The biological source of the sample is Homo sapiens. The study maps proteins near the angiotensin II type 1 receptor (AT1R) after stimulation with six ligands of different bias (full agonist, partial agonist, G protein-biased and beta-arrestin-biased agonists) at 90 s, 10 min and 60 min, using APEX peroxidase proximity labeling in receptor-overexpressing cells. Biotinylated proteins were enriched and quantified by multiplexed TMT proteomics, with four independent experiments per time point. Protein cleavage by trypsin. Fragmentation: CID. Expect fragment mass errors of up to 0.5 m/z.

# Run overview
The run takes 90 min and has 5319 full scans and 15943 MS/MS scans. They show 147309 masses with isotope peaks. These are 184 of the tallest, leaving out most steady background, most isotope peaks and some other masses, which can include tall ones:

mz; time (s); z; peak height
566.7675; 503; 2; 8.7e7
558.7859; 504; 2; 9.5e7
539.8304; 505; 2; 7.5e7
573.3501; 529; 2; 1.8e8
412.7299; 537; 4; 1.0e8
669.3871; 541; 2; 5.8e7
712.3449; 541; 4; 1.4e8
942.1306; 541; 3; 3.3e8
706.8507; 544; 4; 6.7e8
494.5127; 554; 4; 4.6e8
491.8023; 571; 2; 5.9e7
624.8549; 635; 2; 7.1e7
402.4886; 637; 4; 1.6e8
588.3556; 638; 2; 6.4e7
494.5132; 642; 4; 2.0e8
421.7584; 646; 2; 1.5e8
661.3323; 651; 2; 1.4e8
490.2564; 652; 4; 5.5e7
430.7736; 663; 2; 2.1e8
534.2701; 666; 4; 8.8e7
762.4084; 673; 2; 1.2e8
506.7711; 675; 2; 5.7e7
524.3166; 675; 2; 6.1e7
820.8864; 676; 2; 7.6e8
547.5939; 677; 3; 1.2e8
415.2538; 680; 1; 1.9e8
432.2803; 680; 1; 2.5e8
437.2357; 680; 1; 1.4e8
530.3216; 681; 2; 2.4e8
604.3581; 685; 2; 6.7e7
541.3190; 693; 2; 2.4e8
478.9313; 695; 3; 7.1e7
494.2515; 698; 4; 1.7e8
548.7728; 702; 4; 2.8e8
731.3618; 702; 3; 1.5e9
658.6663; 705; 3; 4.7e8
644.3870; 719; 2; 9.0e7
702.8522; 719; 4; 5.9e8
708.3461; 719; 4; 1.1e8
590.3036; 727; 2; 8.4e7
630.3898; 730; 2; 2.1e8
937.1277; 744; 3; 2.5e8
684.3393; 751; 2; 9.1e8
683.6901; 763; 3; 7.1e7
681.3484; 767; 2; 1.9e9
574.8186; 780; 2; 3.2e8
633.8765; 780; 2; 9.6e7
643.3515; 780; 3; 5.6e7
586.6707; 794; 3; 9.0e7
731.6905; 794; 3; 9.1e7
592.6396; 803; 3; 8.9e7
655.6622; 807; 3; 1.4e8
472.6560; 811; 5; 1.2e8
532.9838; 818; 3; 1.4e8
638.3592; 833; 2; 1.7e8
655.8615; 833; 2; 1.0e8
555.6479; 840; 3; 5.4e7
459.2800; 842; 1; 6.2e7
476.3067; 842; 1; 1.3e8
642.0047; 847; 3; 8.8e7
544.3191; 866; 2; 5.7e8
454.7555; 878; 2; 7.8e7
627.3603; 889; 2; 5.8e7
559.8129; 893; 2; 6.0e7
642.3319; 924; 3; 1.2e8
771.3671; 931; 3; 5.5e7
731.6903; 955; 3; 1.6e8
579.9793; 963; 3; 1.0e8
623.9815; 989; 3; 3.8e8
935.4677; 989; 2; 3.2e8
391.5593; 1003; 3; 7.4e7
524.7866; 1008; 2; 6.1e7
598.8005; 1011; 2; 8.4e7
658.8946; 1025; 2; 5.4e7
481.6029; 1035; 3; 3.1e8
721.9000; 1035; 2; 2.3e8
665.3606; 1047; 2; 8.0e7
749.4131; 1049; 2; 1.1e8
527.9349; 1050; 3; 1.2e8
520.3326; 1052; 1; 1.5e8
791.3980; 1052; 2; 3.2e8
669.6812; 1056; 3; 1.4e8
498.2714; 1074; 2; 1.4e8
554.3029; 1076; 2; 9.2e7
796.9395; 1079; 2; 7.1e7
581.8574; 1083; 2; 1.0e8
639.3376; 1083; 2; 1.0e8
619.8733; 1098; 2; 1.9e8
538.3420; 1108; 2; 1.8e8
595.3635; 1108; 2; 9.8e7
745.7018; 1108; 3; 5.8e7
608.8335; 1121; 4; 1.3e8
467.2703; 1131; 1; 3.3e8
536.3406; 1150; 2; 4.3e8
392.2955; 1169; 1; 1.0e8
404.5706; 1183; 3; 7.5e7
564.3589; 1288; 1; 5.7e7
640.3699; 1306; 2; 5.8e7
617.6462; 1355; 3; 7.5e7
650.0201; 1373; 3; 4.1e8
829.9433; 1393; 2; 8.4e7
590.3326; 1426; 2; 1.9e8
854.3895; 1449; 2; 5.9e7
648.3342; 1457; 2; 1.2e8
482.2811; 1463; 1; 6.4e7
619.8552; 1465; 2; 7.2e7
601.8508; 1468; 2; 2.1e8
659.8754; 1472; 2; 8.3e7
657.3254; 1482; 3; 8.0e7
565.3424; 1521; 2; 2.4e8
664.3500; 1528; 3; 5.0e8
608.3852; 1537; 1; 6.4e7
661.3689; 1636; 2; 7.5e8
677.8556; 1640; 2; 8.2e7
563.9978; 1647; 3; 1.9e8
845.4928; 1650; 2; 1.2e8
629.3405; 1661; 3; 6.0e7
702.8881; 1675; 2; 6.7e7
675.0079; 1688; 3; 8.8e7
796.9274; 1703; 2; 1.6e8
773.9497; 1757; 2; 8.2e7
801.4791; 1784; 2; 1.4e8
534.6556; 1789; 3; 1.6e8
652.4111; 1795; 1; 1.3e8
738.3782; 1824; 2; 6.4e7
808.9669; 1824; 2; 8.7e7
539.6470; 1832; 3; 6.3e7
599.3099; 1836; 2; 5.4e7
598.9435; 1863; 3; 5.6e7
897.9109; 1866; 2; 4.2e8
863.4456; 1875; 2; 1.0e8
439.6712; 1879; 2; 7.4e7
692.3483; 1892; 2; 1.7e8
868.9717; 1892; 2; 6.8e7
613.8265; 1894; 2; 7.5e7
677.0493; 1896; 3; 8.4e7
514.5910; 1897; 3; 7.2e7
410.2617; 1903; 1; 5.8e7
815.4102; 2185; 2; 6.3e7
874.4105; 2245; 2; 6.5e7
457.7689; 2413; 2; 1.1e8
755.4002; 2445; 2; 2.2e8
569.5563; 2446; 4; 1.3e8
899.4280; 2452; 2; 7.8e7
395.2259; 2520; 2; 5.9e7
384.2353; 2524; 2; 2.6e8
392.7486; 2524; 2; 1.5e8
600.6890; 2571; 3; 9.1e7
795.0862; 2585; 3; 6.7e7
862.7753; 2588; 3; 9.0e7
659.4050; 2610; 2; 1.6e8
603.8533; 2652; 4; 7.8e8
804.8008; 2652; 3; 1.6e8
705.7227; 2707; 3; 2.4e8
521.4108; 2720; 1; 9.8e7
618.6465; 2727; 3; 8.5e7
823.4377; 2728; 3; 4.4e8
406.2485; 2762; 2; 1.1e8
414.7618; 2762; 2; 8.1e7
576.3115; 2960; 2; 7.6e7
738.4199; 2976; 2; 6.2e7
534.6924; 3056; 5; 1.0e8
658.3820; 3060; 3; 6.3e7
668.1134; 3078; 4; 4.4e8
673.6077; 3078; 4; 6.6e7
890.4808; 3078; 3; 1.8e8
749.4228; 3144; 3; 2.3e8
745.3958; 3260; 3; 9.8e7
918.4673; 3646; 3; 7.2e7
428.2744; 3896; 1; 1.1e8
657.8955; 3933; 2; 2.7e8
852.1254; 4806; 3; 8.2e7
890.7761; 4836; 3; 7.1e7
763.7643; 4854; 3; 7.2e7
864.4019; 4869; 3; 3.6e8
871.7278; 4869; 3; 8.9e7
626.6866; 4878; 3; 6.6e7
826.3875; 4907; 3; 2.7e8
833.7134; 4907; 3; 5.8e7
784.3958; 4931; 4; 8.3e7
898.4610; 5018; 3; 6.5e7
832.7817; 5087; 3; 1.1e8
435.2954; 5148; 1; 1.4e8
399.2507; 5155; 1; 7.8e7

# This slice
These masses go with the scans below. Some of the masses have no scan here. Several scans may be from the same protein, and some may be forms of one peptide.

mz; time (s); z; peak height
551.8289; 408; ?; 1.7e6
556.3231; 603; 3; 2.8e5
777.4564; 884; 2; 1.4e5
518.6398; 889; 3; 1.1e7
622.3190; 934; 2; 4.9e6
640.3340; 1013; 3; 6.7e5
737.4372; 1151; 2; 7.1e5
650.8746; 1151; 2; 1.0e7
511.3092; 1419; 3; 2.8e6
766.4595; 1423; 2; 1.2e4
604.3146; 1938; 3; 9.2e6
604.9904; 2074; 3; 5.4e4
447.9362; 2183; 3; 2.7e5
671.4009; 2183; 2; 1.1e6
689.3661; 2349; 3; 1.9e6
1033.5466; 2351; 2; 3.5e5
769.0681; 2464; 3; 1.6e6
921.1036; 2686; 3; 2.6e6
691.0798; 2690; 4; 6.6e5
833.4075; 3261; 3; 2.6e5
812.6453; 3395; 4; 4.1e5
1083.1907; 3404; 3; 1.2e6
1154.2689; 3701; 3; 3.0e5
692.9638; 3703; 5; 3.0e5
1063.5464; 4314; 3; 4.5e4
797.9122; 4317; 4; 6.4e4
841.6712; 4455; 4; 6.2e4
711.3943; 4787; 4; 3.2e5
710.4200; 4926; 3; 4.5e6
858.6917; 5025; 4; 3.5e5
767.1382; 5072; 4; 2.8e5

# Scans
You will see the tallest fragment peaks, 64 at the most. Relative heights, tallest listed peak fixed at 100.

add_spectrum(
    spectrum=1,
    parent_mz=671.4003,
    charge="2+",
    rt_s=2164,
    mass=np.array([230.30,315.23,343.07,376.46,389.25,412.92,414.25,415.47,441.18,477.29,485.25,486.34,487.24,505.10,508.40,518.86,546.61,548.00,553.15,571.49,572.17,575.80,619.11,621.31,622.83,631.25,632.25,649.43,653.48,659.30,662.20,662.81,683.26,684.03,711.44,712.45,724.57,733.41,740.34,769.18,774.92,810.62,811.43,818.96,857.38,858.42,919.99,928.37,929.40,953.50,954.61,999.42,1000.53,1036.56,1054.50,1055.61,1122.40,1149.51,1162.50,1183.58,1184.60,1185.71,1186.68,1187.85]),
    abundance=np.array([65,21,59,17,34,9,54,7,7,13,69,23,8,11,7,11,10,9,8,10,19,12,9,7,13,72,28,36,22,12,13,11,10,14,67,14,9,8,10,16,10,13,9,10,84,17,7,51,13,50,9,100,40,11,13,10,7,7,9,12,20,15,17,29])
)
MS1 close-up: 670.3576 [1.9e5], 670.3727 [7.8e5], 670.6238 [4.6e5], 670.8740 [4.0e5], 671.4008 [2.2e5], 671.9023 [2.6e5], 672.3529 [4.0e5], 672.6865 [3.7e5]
Candidate: [+229.1629]-IAAPELETLR, probability 0.99
Annotated peaks:
315.23 → a1
343.07 → b1
389.25 → y3
414.25 → b2
485.25 → b3
486.34 → b3 13C
631.25 → y5
632.25 → y5 13C
662.20 → prec-H2O++
711.44 → b5
712.45 → b5 13C
857.38 → y7
858.42 → y7 13C
928.37 → y8
929.40 → y8 13C
953.50 → b7
954.61 → b7 13C
999.42 → y9
1000.53 → y9 13C
1036.56 → b8-H2O
1054.50 → b8
1055.61 → b8 13C
1149.51 → b9-H2O

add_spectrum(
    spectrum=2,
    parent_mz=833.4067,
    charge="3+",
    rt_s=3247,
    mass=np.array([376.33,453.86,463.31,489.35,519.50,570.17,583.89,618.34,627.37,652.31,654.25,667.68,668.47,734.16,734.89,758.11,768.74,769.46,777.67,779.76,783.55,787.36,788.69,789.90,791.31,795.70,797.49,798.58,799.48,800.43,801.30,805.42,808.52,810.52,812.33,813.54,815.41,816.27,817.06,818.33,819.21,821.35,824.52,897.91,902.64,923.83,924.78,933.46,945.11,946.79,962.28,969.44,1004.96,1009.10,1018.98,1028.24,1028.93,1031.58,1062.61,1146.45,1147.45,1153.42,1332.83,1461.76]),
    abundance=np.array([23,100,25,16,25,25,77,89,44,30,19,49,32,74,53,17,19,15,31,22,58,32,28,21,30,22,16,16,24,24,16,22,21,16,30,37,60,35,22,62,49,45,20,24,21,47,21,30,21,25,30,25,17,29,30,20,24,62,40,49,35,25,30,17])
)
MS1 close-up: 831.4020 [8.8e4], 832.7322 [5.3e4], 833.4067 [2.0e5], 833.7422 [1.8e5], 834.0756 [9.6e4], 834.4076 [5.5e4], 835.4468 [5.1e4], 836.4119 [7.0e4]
Candidate: [+229.1629]-PITLHDMESVDSEYYNSLR, probability 0.99
Annotated peaks:
453.86 → b6++
489.35 → y4
519.50 → b7++
583.89 → b8++
618.34 → b9-H2O++
627.37 → b9++
652.31 → y5
654.25 → b4
734.16 → b11++
777.67 → b12++
791.31 → b5
815.41 → y6
816.27 → y6 13C
923.83 → b14++
1031.58 → y8
1062.61 → b16++
1146.45 → y9
1147.45 → y9 13C
1332.83 → y11
1461.76 → y12

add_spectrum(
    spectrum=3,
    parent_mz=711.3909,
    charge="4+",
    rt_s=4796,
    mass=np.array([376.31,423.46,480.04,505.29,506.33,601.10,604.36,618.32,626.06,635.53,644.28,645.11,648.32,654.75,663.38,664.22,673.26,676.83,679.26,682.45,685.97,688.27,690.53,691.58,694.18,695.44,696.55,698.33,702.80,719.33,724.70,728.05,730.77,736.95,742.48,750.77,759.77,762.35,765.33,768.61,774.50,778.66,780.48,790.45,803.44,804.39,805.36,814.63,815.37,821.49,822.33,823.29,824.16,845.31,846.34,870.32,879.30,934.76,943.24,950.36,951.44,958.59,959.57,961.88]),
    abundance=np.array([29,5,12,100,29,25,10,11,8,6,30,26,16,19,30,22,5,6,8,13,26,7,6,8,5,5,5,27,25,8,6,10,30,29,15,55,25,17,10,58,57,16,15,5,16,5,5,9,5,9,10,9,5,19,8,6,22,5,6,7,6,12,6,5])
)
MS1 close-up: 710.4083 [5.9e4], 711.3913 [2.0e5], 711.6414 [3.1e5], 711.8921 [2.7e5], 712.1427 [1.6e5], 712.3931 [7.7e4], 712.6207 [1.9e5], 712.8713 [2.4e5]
Candidate: [+229.1629]-DQMLQIQNSTEPDPLLATLEK[+229.1629], probability 0.99
Annotated peaks:
376.31 → y1
505.29 → y2
506.33 → y2 13C
604.36 → b3
618.32 → y3
663.38 → y10++
685.97 → b10-H2O++
719.33 → y4
728.05 → y11++
778.66 → y12++
790.45 → y5
822.33 → y13++
845.31 → b5
846.34 → b5 13C
879.30 → y14++
943.24 → y15++
958.59 → b6
959.57 → b6 13C

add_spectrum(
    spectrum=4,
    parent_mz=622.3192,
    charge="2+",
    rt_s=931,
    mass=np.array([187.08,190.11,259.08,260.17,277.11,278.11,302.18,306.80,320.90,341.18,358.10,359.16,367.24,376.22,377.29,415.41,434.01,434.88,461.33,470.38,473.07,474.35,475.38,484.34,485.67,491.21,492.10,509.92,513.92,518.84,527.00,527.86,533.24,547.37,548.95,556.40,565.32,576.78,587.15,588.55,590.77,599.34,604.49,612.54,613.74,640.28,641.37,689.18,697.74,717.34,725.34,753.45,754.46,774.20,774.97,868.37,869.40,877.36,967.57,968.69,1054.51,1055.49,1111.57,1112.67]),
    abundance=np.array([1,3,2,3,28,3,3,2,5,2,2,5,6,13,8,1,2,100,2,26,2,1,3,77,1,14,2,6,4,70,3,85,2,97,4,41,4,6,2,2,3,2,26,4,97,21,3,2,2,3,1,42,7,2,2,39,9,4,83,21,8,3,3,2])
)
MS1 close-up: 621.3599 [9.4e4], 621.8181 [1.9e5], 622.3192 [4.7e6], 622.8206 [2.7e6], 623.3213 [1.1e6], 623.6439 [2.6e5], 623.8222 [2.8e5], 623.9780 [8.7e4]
Candidate: [+229.1629]-HC[+57.0215]ILDVSGN, probability 0.99
Annotated peaks:
190.11 → y2
260.17 → y3-NH3
277.11 → y3
359.16 → y4-NH3
367.24 → b1
376.22 → y4
434.88 → b5++
484.34 → b6++
491.21 → y5
492.10 → y5 13C
527.86 → b7++
556.40 → b8++
604.49 → y6
613.74 → prec-H2O++
640.28 → b3
641.37 → b3 13C
717.34 → y7
753.45 → b4
754.46 → b4 13C
868.37 → b5
869.40 → b5 13C
877.36 → y8
967.57 → b6
968.69 → b6 13C
1054.51 → b7
1055.49 → b7 13C
1111.57 → b8
1112.67 → b8 13C

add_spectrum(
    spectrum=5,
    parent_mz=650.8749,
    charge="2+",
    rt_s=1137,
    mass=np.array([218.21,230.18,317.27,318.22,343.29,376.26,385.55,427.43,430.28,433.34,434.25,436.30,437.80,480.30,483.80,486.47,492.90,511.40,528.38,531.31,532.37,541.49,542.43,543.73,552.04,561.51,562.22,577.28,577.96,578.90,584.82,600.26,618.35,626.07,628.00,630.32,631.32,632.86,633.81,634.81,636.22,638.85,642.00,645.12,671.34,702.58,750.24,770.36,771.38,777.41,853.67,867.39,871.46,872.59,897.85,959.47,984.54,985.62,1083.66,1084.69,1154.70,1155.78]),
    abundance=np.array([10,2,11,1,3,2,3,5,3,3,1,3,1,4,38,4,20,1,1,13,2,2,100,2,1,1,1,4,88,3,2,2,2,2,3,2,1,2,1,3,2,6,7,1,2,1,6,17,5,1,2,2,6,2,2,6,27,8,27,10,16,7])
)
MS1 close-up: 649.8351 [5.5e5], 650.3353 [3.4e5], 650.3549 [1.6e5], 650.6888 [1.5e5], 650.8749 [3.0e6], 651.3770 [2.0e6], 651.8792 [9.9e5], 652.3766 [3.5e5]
Candidate: [+229.1629]-NAGQAVTIVAQ, probability 0.99
Annotated peaks:
218.21 → y2
317.27 → y3
430.28 → y4
531.31 → y5
532.37 → y5 13C
630.32 → y6
631.32 → y6 13C
642.00 → prec-H2O++
671.34 → b5
770.36 → b6
771.38 → b6 13C
871.46 → b7
872.59 → b7 13C
984.54 → b8
985.62 → b8 13C
1083.66 → b9
1084.69 → b9 13C
1154.70 → b10
1155.78 → b10 13C

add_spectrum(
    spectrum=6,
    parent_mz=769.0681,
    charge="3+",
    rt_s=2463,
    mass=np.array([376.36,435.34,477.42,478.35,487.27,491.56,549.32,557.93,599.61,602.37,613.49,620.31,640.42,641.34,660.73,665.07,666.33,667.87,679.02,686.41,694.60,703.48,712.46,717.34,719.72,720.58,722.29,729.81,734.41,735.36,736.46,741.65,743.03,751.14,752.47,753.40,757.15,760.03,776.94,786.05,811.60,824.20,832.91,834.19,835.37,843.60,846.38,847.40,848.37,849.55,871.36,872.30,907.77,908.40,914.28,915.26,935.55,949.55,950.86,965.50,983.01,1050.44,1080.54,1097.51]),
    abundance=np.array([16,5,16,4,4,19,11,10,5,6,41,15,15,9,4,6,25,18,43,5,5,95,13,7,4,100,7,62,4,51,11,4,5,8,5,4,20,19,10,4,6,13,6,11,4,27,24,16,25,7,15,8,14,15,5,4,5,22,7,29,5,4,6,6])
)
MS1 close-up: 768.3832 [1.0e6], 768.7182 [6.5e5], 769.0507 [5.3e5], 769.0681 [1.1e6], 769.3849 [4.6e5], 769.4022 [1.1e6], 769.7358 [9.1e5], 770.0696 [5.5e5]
Candidate: [+229.1629]-QHNIFLDQMTIDEDK[+229.1629], probability 0.99
Annotated peaks:
376.36 → y1
435.34 → b5++
477.42 → b2-H2O
491.56 → y2 or b6++
549.32 → b7++
602.37 → y3-H2O
613.49 → b8++
620.31 → y3
679.02 → b9++
717.34 → y4-H2O
720.58 → b10-H2O++
722.29 → b4
729.81 → b10++
735.36 → y4
736.46 → y4 13C
776.94 → b11-H2O++
786.05 → b11++
843.60 → b12++
848.37 → y5
849.55 → y5 13C
908.40 → b13++
949.55 → y6
1080.54 → y7
1097.51 → b7

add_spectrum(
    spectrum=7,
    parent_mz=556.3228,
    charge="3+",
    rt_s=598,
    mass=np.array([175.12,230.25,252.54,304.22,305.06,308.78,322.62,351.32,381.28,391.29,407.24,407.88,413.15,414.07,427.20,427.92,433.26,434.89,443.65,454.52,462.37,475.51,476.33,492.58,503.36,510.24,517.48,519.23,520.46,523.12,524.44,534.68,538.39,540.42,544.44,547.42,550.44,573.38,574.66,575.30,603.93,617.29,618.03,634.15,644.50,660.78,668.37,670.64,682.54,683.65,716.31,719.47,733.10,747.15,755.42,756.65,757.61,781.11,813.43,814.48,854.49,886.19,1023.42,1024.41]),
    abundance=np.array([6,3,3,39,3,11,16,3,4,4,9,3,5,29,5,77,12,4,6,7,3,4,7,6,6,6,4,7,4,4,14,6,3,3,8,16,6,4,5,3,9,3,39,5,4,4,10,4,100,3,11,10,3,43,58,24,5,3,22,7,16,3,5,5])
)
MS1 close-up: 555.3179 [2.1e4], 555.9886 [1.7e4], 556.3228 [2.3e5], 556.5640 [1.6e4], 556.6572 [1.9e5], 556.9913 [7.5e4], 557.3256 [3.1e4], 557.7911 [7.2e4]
Candidate: [+229.1629]-GK[+229.1629]PLPPGEEER, probability 0.99
Annotated peaks:
175.12 → y1
304.22 → y2
322.62 → b2++
407.24 → y7++
427.92 → b4++
433.26 → y3
476.33 → b5++
618.03 → b8++
644.50 → b2
682.54 → b9++
716.31 → y6
747.15 → b10++
813.43 → y7
814.48 → y7 13C
854.49 → b4

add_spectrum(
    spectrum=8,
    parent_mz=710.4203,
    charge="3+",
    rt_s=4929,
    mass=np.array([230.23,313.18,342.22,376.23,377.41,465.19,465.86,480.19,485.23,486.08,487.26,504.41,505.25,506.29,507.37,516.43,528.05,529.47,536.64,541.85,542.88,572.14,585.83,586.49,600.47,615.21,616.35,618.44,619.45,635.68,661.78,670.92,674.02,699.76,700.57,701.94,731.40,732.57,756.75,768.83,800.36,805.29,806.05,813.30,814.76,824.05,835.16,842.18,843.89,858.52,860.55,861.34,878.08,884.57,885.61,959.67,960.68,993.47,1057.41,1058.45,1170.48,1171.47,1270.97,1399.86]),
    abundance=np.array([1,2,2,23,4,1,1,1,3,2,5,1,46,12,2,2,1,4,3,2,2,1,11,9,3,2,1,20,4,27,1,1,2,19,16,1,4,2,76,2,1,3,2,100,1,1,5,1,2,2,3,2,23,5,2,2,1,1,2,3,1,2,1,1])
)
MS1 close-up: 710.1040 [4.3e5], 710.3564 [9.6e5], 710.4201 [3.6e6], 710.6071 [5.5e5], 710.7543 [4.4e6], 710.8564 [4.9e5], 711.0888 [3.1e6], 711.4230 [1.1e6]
Candidate: [+229.1629]-LTVQEEQIVELIEK[+229.1629], probability 0.99
Annotated peaks:
376.23 → y1
377.41 → y1 13C
487.26 → y2-H2O
505.25 → y2
506.29 → y2 13C
529.47 → b7++
585.83 → b8++
600.47 → y3-H2O
618.44 → y3
619.45 → y3 13C
635.68 → b9++
699.76 → b10++
731.40 → y4
732.57 → y4 13C
756.75 → b11++
813.30 → b12++
860.55 → y5

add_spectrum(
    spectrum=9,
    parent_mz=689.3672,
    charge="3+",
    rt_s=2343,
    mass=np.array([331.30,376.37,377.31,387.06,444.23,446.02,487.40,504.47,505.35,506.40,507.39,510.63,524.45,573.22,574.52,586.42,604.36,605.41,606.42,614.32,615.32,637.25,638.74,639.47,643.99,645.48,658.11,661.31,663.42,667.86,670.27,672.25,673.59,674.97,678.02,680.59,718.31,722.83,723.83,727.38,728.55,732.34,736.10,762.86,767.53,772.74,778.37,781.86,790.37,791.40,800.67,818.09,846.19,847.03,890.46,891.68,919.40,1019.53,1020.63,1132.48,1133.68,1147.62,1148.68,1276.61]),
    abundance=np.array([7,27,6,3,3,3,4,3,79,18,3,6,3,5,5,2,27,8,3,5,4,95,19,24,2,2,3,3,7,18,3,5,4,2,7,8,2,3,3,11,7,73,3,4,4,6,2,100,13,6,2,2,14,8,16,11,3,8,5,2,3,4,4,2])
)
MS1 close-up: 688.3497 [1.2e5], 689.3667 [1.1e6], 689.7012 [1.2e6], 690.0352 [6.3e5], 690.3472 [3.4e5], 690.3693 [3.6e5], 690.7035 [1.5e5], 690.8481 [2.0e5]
Candidate: [+229.1629]-TPWLYEQEGEVEK[+229.1629], probability 0.99
Annotated peaks:
331.30 → b1
376.37 → y1
377.31 → y1 13C
505.35 → y2
506.40 → y2 13C
524.45 → y7++
604.36 → y3
605.41 → y3 13C
614.32 → b3
638.74 → b8++
670.27 → y9++
727.38 → b4
732.34 → b10++
781.86 → b11++
790.37 → y5
791.40 → y5 13C
846.19 → b12++
890.46 → b5
919.40 → y6
1019.53 → b6
1020.63 → b6 13C
1147.62 → b7
1276.61 → b8

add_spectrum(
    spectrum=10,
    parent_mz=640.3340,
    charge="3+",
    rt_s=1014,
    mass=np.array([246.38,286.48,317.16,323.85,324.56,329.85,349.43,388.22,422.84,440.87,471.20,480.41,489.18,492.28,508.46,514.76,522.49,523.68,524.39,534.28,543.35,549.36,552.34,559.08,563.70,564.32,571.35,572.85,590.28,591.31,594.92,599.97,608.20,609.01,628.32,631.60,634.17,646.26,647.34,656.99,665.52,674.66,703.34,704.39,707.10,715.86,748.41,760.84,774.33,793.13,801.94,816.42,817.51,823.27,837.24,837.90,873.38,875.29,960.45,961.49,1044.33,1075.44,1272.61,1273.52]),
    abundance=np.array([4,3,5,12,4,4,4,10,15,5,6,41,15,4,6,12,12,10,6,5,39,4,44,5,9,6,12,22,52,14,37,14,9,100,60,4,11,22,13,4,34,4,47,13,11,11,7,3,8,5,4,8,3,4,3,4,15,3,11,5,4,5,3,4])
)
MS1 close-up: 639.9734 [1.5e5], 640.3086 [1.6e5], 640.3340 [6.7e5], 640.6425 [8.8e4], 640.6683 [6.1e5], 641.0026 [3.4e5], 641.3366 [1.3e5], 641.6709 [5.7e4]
Candidate: [+229.1629]-GFHSGEDSGLITTAAAR, probability 0.99
Annotated peaks:
317.16 → y3
329.85 → b4++
388.22 → y4
422.84 → b6++
480.41 → b7++
489.18 → y5
514.76 → b8-H2O++
543.35 → a3
552.34 → b9++
571.35 → b3
590.28 → y6
591.31 → y6 13C
599.97 → b10-H2O++
609.01 → b10++
631.60 → y13++
665.52 → b11++
703.34 → y7
704.39 → y7 13C
707.10 → b12-H2O++
715.86 → b12++
801.94 → b14++
816.42 → y8
817.51 → y8 13C
873.38 → y9
960.45 → y10
961.49 → y10 13C
1075.44 → y11

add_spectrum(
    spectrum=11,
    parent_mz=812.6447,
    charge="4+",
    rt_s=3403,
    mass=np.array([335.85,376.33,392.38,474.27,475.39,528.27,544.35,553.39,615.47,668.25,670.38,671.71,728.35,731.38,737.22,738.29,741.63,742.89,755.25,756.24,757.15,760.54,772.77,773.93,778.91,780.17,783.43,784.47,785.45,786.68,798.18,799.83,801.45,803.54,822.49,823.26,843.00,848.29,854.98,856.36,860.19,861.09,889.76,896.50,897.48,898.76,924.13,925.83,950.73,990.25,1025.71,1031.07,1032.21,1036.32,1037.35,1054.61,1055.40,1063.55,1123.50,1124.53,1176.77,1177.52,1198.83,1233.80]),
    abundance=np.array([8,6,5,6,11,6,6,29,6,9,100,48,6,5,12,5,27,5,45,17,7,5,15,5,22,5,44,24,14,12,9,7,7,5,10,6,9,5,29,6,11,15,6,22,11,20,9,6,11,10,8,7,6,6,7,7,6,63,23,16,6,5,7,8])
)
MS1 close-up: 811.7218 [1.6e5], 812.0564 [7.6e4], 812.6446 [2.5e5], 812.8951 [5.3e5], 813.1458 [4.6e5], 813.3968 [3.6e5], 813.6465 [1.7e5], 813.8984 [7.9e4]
Candidate: [+229.1629]-C[+57.0215]YDSPPSSPEMNNSSINNQLLPVDAIR, probability 0.90
Annotated peaks:
335.85 → y6++
392.38 → y7++
474.27 → y4
475.39 → b6++
668.25 → b3
670.38 → y6
737.22 → b4-H2O
738.29 → b4-H2O 13C
755.25 → b4
756.24 → b4 13C
783.43 → y7
784.47 → y7 13C
854.98 → b13++
896.50 → y8
897.48 → y8 13C
898.76 → b14++
1036.32 → b7
1123.50 → b8
1124.53 → b8 13C

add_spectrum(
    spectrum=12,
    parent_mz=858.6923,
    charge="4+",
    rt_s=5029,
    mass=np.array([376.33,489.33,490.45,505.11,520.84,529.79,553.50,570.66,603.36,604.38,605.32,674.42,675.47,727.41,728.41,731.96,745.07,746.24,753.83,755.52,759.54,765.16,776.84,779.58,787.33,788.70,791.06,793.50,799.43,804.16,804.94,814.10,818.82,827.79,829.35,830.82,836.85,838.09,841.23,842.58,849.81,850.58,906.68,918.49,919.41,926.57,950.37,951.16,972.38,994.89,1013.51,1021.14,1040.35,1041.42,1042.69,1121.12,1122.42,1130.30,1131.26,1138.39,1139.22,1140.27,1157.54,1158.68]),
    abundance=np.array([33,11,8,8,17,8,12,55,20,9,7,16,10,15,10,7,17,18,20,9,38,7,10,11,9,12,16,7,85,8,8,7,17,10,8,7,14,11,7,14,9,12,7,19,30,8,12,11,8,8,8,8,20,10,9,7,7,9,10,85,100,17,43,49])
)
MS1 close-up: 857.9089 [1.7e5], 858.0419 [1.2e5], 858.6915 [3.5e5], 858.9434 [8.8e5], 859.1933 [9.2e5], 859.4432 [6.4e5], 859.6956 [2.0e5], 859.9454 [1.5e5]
Candidate: [+229.1629]-EPVGDDESVPENVLSFDDLTADALANLK[+229.1629], probability 0.90
Annotated peaks:
376.33 → y1
489.33 → y2
529.79 → b8++
603.36 → y3
604.38 → y3 13C
674.42 → y4
727.41 → b5
745.07 → y12++
918.49 → y15++
1021.14 → b17-H2O++
1138.39 → y19++
1157.54 → b9

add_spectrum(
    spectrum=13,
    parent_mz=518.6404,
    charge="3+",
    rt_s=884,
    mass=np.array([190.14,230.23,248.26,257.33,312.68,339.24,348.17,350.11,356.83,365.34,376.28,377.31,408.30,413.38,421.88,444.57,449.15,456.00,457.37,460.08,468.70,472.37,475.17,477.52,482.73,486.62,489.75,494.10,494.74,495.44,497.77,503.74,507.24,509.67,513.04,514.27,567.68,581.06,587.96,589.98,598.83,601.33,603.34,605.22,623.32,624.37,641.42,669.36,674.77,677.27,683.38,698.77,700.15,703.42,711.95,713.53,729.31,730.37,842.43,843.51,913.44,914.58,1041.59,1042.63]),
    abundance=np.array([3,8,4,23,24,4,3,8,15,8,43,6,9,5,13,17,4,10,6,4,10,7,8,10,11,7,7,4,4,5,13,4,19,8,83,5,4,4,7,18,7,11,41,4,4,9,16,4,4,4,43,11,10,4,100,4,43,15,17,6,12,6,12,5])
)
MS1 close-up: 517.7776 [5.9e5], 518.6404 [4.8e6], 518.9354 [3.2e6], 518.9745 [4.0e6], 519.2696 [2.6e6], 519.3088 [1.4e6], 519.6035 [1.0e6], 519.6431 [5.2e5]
Candidate: [+229.1629]-LEEQIAQHK[+229.1629], probability 0.99
Annotated peaks:
257.33 → y2++
356.83 → y4++
365.34 → b4++
376.28 → y1
377.31 → y1 13C
421.88 → b5++
457.37 → b6++
472.37 → b2
477.52 → y6++
589.98 → b8++
601.33 → b3
623.32 → y3-H2O
624.37 → y3-NH3
641.42 → y3
729.31 → b4
730.37 → b4 13C
842.43 → b5
843.51 → b5 13C
913.44 → b6
914.58 → b6 13C
1041.59 → b7
1042.63 → b7 13C

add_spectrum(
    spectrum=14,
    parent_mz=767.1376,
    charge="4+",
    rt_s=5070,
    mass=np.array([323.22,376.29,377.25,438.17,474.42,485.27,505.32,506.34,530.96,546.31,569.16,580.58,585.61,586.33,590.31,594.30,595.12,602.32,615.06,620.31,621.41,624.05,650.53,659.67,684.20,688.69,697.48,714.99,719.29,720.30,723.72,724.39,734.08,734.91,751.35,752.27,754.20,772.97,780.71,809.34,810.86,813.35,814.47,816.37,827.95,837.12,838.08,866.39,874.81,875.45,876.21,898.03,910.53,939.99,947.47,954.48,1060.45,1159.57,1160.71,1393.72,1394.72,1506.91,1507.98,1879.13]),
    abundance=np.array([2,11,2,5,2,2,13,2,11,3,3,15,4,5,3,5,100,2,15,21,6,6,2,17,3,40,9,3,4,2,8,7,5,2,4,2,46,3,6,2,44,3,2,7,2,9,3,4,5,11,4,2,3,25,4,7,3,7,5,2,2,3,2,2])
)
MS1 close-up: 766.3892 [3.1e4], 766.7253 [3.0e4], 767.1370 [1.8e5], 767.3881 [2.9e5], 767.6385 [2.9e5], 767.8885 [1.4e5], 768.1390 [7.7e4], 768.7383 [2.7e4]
Candidate: [+229.1629]-AEC[+57.0215]LEDLVSFIIEEPPQDMDEK[+229.1629], probability 0.90
Annotated peaks:
376.29 → y1
377.25 → y1 13C
505.32 → y2
506.34 → y2 13C
530.96 → b7++
546.31 → y7++
580.58 → b8++
590.31 → b3
595.12 → y8++
620.31 → y3
621.41 → y3 13C
659.67 → y9++
697.48 → b10++
723.72 → y10++
751.35 → y4
752.27 → y4 13C
754.20 → b11++
780.71 → y11++
810.86 → b12++
827.95 → y12-H2O++
837.12 → y12++
866.39 → y5
875.45 → b13++
910.53 → y13++
947.47 → b6
1060.45 → b7
1159.57 → b8
1160.71 → b8 13C
1393.72 → b10
1506.91 → b11
1507.98 → b11 13C

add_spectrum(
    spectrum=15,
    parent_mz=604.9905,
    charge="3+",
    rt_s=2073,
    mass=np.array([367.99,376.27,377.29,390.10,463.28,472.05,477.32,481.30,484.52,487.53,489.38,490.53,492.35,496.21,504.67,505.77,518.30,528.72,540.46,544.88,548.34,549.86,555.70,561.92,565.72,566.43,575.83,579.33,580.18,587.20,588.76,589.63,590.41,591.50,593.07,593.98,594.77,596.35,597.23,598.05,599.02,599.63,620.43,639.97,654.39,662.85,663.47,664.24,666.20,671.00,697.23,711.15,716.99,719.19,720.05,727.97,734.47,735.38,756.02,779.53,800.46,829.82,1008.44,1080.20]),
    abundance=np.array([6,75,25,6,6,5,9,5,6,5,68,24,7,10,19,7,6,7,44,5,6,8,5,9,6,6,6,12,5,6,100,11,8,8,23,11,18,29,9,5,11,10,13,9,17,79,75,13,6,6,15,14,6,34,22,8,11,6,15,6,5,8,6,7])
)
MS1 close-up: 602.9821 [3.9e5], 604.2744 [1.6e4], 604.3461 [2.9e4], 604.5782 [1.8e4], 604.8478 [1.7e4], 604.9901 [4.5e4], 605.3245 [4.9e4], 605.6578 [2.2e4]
Candidate: [+229.1629]-YADSLNDANMLK[+229.1629], probability 0.99
Annotated peaks:
376.27 → y1
377.29 → y1 13C
489.38 → y2
490.53 → y2 13C
504.67 → b7++
540.46 → b8++
579.33 → b3
580.18 → b3 13C
599.02 → prec-H2O+++
620.43 → y3
662.85 → b10++
711.15 → y11++
719.19 → b11++
734.47 → y4
735.38 → y4 13C
779.53 → b5
1008.44 → b7

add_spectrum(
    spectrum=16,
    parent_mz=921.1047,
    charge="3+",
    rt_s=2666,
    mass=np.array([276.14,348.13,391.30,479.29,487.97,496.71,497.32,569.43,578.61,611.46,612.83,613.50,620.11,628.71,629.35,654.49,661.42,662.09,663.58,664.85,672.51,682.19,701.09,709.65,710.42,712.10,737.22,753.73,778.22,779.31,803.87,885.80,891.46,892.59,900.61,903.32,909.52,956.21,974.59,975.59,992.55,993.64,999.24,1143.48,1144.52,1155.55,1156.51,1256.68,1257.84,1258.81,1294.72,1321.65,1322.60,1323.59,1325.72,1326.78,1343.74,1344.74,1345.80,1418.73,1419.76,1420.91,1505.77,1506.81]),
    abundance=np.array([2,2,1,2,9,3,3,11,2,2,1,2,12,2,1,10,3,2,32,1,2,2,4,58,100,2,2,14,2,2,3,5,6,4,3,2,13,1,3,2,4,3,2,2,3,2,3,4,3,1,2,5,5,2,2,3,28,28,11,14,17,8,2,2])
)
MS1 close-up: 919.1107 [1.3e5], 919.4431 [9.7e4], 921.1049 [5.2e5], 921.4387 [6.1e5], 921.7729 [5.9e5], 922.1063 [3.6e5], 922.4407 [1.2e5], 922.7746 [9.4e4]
Candidate: [+229.1629]-FTEGNITYTSPPPQFDSC[+57.0215]VDTR, probability 0.99
Annotated peaks:
487.97 → b7-H2O++
661.42 → y11++
663.58 → b10-H2O++
701.09 → y12-H2O++
709.65 → y12++
712.10 → b11-H2O++
753.73 → y13++
803.87 → y14++
891.46 → b6
892.59 → b6 13C
974.59 → b7-H2O
975.59 → b7-H2O 13C
1155.55 → b8
1256.68 → b9
1257.84 → b9 13C
1321.65 → y11
1322.60 → y11 13C
1325.72 → b10-H2O
1326.78 → b10-NH3
1343.74 → b10
1344.74 → b10 13C
1418.73 → y12

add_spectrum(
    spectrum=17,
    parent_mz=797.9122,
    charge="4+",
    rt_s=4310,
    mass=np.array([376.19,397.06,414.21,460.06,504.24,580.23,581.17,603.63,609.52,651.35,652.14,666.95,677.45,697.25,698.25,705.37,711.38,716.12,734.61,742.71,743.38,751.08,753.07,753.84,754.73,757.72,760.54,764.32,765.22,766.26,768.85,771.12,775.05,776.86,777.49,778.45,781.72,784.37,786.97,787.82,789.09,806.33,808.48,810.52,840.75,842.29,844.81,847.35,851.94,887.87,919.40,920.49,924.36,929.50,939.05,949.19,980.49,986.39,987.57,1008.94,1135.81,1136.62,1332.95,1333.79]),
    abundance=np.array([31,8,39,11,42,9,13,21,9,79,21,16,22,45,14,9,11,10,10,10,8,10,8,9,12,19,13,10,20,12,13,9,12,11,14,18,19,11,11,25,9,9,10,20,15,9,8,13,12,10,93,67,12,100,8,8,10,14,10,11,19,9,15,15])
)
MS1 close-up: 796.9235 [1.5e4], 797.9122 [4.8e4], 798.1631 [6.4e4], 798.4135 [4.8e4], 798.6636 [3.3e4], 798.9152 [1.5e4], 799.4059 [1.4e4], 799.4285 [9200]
Candidate: [+229.1629]-GVYQELPNSDPADPNSDPADLIFQK[+229.1629], probability 0.99
Annotated peaks:
376.19 → y1
504.24 → y2
651.35 → y3
677.45 → b4
751.08 → b12++
764.32 → y4
787.82 → y12++
806.33 → b5
808.48 → b13++
844.81 → y13++
919.40 → b6
920.49 → b6 13C
986.39 → y16++
1135.81 → y19++

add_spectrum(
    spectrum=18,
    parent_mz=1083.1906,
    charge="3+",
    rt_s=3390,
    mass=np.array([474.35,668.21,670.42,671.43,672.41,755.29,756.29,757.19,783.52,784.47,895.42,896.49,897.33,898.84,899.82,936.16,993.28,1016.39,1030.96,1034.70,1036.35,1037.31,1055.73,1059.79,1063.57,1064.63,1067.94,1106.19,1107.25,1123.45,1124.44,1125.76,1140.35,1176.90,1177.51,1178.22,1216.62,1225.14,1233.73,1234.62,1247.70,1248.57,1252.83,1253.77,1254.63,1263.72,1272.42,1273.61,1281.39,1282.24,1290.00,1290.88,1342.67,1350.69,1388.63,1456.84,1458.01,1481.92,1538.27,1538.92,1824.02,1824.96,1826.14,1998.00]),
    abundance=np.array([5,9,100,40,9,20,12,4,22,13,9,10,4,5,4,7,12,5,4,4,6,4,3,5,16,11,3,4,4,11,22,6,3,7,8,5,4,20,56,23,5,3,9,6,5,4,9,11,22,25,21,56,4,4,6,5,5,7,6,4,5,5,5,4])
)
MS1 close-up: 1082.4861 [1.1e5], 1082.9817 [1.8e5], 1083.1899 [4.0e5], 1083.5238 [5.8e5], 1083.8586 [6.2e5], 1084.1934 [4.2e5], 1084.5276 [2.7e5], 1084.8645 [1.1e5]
The same neutral mass as scan 11, in a different charge state and at about the same time. The peaks in common include that scan's b3, b4, b7, b8, y4, y6, y7 and y8.
Candidate: [+229.1629]-C[+57.0215]YDSPPSSPEMNNSSINNQLLPVDAIR, probability 0.90
Annotated peaks:
474.35 → y4
668.21 → b3
670.42 → y6
671.43 → y6 13C
755.29 → b4
756.29 → b4 13C
783.52 → y7
784.47 → y7 13C
896.49 → y8
897.33 → y8 13C
1036.35 → b7
1037.31 → b7 13C
1123.45 → b8
1252.83 → y11
1253.77 → y11 13C
1290.00 → b21++
1290.88 → y24++

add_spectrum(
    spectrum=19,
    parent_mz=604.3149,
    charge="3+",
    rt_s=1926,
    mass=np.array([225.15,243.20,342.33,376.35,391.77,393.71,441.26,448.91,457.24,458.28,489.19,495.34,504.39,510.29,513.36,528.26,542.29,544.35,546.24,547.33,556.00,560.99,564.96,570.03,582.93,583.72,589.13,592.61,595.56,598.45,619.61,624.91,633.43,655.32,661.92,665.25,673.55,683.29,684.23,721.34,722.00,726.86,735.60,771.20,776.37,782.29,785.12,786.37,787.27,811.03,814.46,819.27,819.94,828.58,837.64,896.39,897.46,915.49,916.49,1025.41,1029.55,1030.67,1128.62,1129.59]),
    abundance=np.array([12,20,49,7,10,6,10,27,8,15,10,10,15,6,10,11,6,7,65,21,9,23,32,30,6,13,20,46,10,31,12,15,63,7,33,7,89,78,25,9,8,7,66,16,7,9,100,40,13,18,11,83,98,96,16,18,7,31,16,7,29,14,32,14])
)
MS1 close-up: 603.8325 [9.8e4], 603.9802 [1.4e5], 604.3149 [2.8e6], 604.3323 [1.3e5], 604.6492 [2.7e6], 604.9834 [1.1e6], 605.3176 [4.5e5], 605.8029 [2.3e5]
Candidate: [+229.1629]-NLSEIENVHGFVSH, probability 0.99
Annotated peaks:
225.15 → y2-H2O
243.20 → y2
342.33 → y3 or y6++
391.77 → y7++
393.71 → b5++
448.91 → y8++
457.24 → b2
458.28 → b6++
489.19 → y4
504.39 → y9-H2O++
513.36 → y9++
528.26 → y5-H2O
544.35 → b3
546.24 → y5
547.33 → y5 13C
556.00 → b8-H2O++
560.99 → y10-H2O++
564.96 → b8++
570.03 → y10++
598.45 → prec-H2O+++
633.43 → b9++
655.32 → b4-H2O
661.92 → b10++
665.25 → y6-H2O
683.29 → y6
684.23 → y6 13C
735.60 → b11++
782.29 → y7
785.12 → b12++
828.58 → b13++
896.39 → y8
915.49 → b6
916.49 → b6 13C
1025.41 → y9
1029.55 → b7
1030.67 → b7 13C
1128.62 → b8
1129.59 → b8 13C

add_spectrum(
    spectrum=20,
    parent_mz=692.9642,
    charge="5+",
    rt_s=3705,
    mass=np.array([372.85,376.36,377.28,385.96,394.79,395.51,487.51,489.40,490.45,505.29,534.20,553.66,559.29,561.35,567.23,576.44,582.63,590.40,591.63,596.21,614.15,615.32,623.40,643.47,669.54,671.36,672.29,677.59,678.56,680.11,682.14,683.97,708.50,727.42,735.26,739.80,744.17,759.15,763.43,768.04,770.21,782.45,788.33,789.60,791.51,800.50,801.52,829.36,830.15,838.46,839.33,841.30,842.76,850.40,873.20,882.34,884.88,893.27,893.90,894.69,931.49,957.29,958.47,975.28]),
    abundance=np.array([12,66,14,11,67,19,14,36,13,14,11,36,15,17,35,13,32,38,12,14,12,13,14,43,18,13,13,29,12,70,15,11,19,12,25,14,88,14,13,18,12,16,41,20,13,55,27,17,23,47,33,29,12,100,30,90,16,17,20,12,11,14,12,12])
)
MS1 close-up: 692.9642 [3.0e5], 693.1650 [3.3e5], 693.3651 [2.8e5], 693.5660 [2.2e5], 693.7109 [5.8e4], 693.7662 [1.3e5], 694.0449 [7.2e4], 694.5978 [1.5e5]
Candidate: [+229.1629]-QVSVTNDGSQLGALVSPEC[+57.0215]GDLSEPTTLK[+229.1629], probability 0.90
Annotated peaks:
376.36 → y1
377.28 → y1 13C
394.79 → y5++
489.40 → y2
490.45 → y2 13C
590.40 → y3
643.47 → b4
727.42 → b5-NH3
788.33 → y5
800.50 → b14++
838.46 → y13++
850.40 → b15++
882.34 → y14++
931.49 → y15++

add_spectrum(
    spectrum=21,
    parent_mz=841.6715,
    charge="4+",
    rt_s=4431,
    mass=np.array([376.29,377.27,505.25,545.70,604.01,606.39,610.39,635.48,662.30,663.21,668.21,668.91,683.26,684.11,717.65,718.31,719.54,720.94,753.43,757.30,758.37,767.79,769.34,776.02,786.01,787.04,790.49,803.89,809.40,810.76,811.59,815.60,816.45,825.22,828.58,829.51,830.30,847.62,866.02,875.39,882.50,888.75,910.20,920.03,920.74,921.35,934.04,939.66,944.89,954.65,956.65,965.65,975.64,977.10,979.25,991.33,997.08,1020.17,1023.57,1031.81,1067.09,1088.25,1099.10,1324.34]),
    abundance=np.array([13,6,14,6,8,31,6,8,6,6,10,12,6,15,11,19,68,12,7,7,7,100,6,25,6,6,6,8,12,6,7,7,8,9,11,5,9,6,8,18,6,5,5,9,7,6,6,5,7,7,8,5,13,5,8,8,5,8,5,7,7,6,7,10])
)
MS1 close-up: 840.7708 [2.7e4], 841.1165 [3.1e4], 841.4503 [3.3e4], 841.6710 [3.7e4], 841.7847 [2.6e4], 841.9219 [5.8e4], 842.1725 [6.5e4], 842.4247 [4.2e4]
Candidate: [+229.1629]-EQELHNLLEVVSQC[+57.0215]C[+57.0215]EASSSDITEK[+229.1629], probability 0.90
Annotated peaks:
376.29 → y1
505.25 → y2
604.01 → b8++
606.39 → y3
668.21 → b9++
718.31 → b10++
719.54 → y4
767.79 → b11++
816.45 → y5-H2O
875.39 → b13++
965.65 → y15++

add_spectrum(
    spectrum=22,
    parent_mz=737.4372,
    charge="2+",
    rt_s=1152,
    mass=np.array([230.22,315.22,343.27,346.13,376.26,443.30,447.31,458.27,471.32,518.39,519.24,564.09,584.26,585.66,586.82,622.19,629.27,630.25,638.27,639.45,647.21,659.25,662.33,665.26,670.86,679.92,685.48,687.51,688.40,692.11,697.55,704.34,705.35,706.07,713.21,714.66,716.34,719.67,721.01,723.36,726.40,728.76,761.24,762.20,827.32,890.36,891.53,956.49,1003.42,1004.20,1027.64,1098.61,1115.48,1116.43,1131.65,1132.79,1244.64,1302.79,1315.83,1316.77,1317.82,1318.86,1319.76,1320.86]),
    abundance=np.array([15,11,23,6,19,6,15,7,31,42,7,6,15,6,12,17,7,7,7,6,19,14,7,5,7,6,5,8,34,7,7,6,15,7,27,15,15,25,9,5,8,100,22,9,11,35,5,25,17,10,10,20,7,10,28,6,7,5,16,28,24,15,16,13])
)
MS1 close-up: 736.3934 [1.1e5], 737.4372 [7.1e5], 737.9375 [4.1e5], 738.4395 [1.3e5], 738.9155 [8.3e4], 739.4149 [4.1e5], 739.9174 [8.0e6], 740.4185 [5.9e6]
Candidate: [+229.1629]-LQIENEAAK[+229.1629], probability 0.99
Annotated peaks:
315.22 → a1
343.27 → b1
376.26 → y1
443.30 → a2
447.31 → y2
471.32 → b2
518.39 → y3
519.24 → y3 13C
584.26 → b3
629.27 → y4-H2O
630.25 → y4-NH3
647.21 → y4
685.48 → a4
713.21 → b4
728.76 → prec-H2O++
761.24 → y5
762.20 → y5 13C
827.32 → b5
890.36 → y6
891.53 → y6 13C
956.49 → b6
1003.42 → y7
1027.64 → b7
1098.61 → b8
1131.65 → y8
1132.79 → y8 13C

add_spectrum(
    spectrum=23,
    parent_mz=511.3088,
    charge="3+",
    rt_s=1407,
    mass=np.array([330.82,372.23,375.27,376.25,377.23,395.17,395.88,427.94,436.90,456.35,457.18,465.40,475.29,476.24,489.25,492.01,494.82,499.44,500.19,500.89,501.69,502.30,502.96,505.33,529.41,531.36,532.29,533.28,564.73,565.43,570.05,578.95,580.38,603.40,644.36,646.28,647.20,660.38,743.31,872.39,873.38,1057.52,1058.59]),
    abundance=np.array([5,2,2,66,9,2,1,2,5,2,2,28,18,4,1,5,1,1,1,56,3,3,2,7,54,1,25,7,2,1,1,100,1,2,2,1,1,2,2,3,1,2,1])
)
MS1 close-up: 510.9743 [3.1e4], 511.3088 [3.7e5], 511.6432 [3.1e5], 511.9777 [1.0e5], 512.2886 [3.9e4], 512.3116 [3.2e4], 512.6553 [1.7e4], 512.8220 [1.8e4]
Candidate: [+229.1629]-TIAEVEGAGVK[+229.1629], probability 0.99
Annotated peaks:
330.82 → y5++
376.25 → y1
377.23 → y1 13C
436.90 → b6++
456.35 → b7-H2O++
465.40 → b7++
475.29 → y2
476.24 → y2 13C
500.89 → b8++
505.33 → prec-H2O+++
529.41 → b9++
532.29 → y3
533.28 → y3 13C
578.95 → b10++
644.36 → b4
660.38 → y5
743.31 → b5
872.39 → b6
873.38 → b6 13C
1057.52 → b9
1058.59 → b9 13C

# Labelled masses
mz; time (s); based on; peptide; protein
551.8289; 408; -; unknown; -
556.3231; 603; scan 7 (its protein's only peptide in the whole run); [+229.1629]-GK[+229.1629]PLPPGEEER; ZNF185 (rests on one peptide)
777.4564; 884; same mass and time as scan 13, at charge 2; [+229.1629]-LEEQIAQHK[+229.1629]; DST
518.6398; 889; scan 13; [+229.1629]-LEEQIAQHK[+229.1629]; DST
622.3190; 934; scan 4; [+229.1629]-HC[+57.0215]ILDVSGN; DLG1 (or a close relative)
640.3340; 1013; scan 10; [+229.1629]-GFHSGEDSGLITTAAAR; DST
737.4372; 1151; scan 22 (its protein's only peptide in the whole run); [+229.1629]-LQIENEAAK[+229.1629]; KIF5C (rests on one peptide)
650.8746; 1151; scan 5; [+229.1629]-NAGQAVTIVAQ; DLG1
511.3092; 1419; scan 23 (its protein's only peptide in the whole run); [+229.1629]-TIAEVEGAGVK[+229.1629]; ARRDC1 (rests on one peptide)
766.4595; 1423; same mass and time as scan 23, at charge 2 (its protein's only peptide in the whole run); [+229.1629]-TIAEVEGAGVK[+229.1629]; ARRDC1 (rests on one peptide)
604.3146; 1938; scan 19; [+229.1629]-NLSEIENVHGFVSH; DLG1
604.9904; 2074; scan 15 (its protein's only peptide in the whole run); [+229.1629]-YADSLNDANMLK[+229.1629]; MYO5C (rests on one peptide)
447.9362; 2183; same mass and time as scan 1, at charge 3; [+229.1629]-IAAPELETLR; PALS2
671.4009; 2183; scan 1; [+229.1629]-IAAPELETLR; PALS2
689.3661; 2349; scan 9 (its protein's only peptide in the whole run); [+229.1629]-TPWLYEQEGEVEK[+229.1629]; PCM1 (rests on one peptide)
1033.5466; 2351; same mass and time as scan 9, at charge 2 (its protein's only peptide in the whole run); [+229.1629]-TPWLYEQEGEVEK[+229.1629]; PCM1 (rests on one peptide)
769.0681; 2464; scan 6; [+229.1629]-QHNIFLDQMTIDEDK[+229.1629]; KIF11
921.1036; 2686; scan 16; [+229.1629]-FTEGNITYTSPPPQFDSC[+57.0215]VDTR; ZC3HAV1
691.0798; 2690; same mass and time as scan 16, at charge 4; [+229.1629]-FTEGNITYTSPPPQFDSC[+57.0215]VDTR; ZC3HAV1
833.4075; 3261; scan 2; [+229.1629]-PITLHDMESVDSEYYNSLR; NEDD4
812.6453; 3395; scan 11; [+229.1629]-C[+57.0215]YDSPPSSPEMNNSSINNQLLPVDAIR; PALS2
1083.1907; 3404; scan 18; [+229.1629]-C[+57.0215]YDSPPSSPEMNNSSINNQLLPVDAIR; PALS2
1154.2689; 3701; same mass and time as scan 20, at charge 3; [+229.1629]-QVSVTNDGSQLGALVSPEC[+57.0215]GDLSEPTTLK[+229.1629]; IQSEC1
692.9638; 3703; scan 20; [+229.1629]-QVSVTNDGSQLGALVSPEC[+57.0215]GDLSEPTTLK[+229.1629]; IQSEC1
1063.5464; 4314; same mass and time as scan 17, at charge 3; [+229.1629]-GVYQELPNSDPADPNSDPADLIFQK[+229.1629]; SLFN11
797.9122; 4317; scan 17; [+229.1629]-GVYQELPNSDPADPNSDPADLIFQK[+229.1629]; SLFN11
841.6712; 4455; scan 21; [+229.1629]-EQELHNLLEVVSQC[+57.0215]C[+57.0215]EASSSDITEK[+229.1629]; KIF11
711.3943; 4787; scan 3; [+229.1629]-DQMLQIQNSTEPDPLLATLEK[+229.1629]; PPP6R3
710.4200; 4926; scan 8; [+229.1629]-LTVQEEQIVELIEK[+229.1629]; KIF11
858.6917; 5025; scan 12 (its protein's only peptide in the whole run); [+229.1629]-EPVGDDESVPENVLSFDDLTADALANLK[+229.1629]; SARS1 (rests on one peptide)
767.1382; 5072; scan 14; [+229.1629]-AEC[+57.0215]LEDLVSFIIEEPPQDMDEK[+229.1629]; PPP6R3

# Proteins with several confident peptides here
- Scans 1, 11 and 18: 2 peptides of Protein PALS2 (PALS2, Q9NZW5). These scans cover residues 103-129 and 456-465 of its 540 residues.
- Scans 3 and 14: 2 peptides of Serine/threonine-protein phosphatase 6 regulatory subunit 3 (PPP6R3, Q5H9R7). These scans cover residues 51-72 and 224-244 of its 873 residues.
- Scans 4, 5 and 19: 3 peptides of Disks large homolog 1 (DLG1, Q12959). These scans cover residues 141-154, 534-544 and 805-813 of its 904 residues. 1 of the peptides could also come from a close relative.
- Scans 6, 8 and 21: 3 peptides of Kinesin-like protein KIF11 (KIF11, P52732). These scans cover residues 412-425, 841-865 and 876-890 of its 1056 residues.
- Scans 10 and 13: 2 peptides of Dystonin (DST, Q03001). These scans cover residues 5537-5545 and 7461-7477 of its 7570 residues.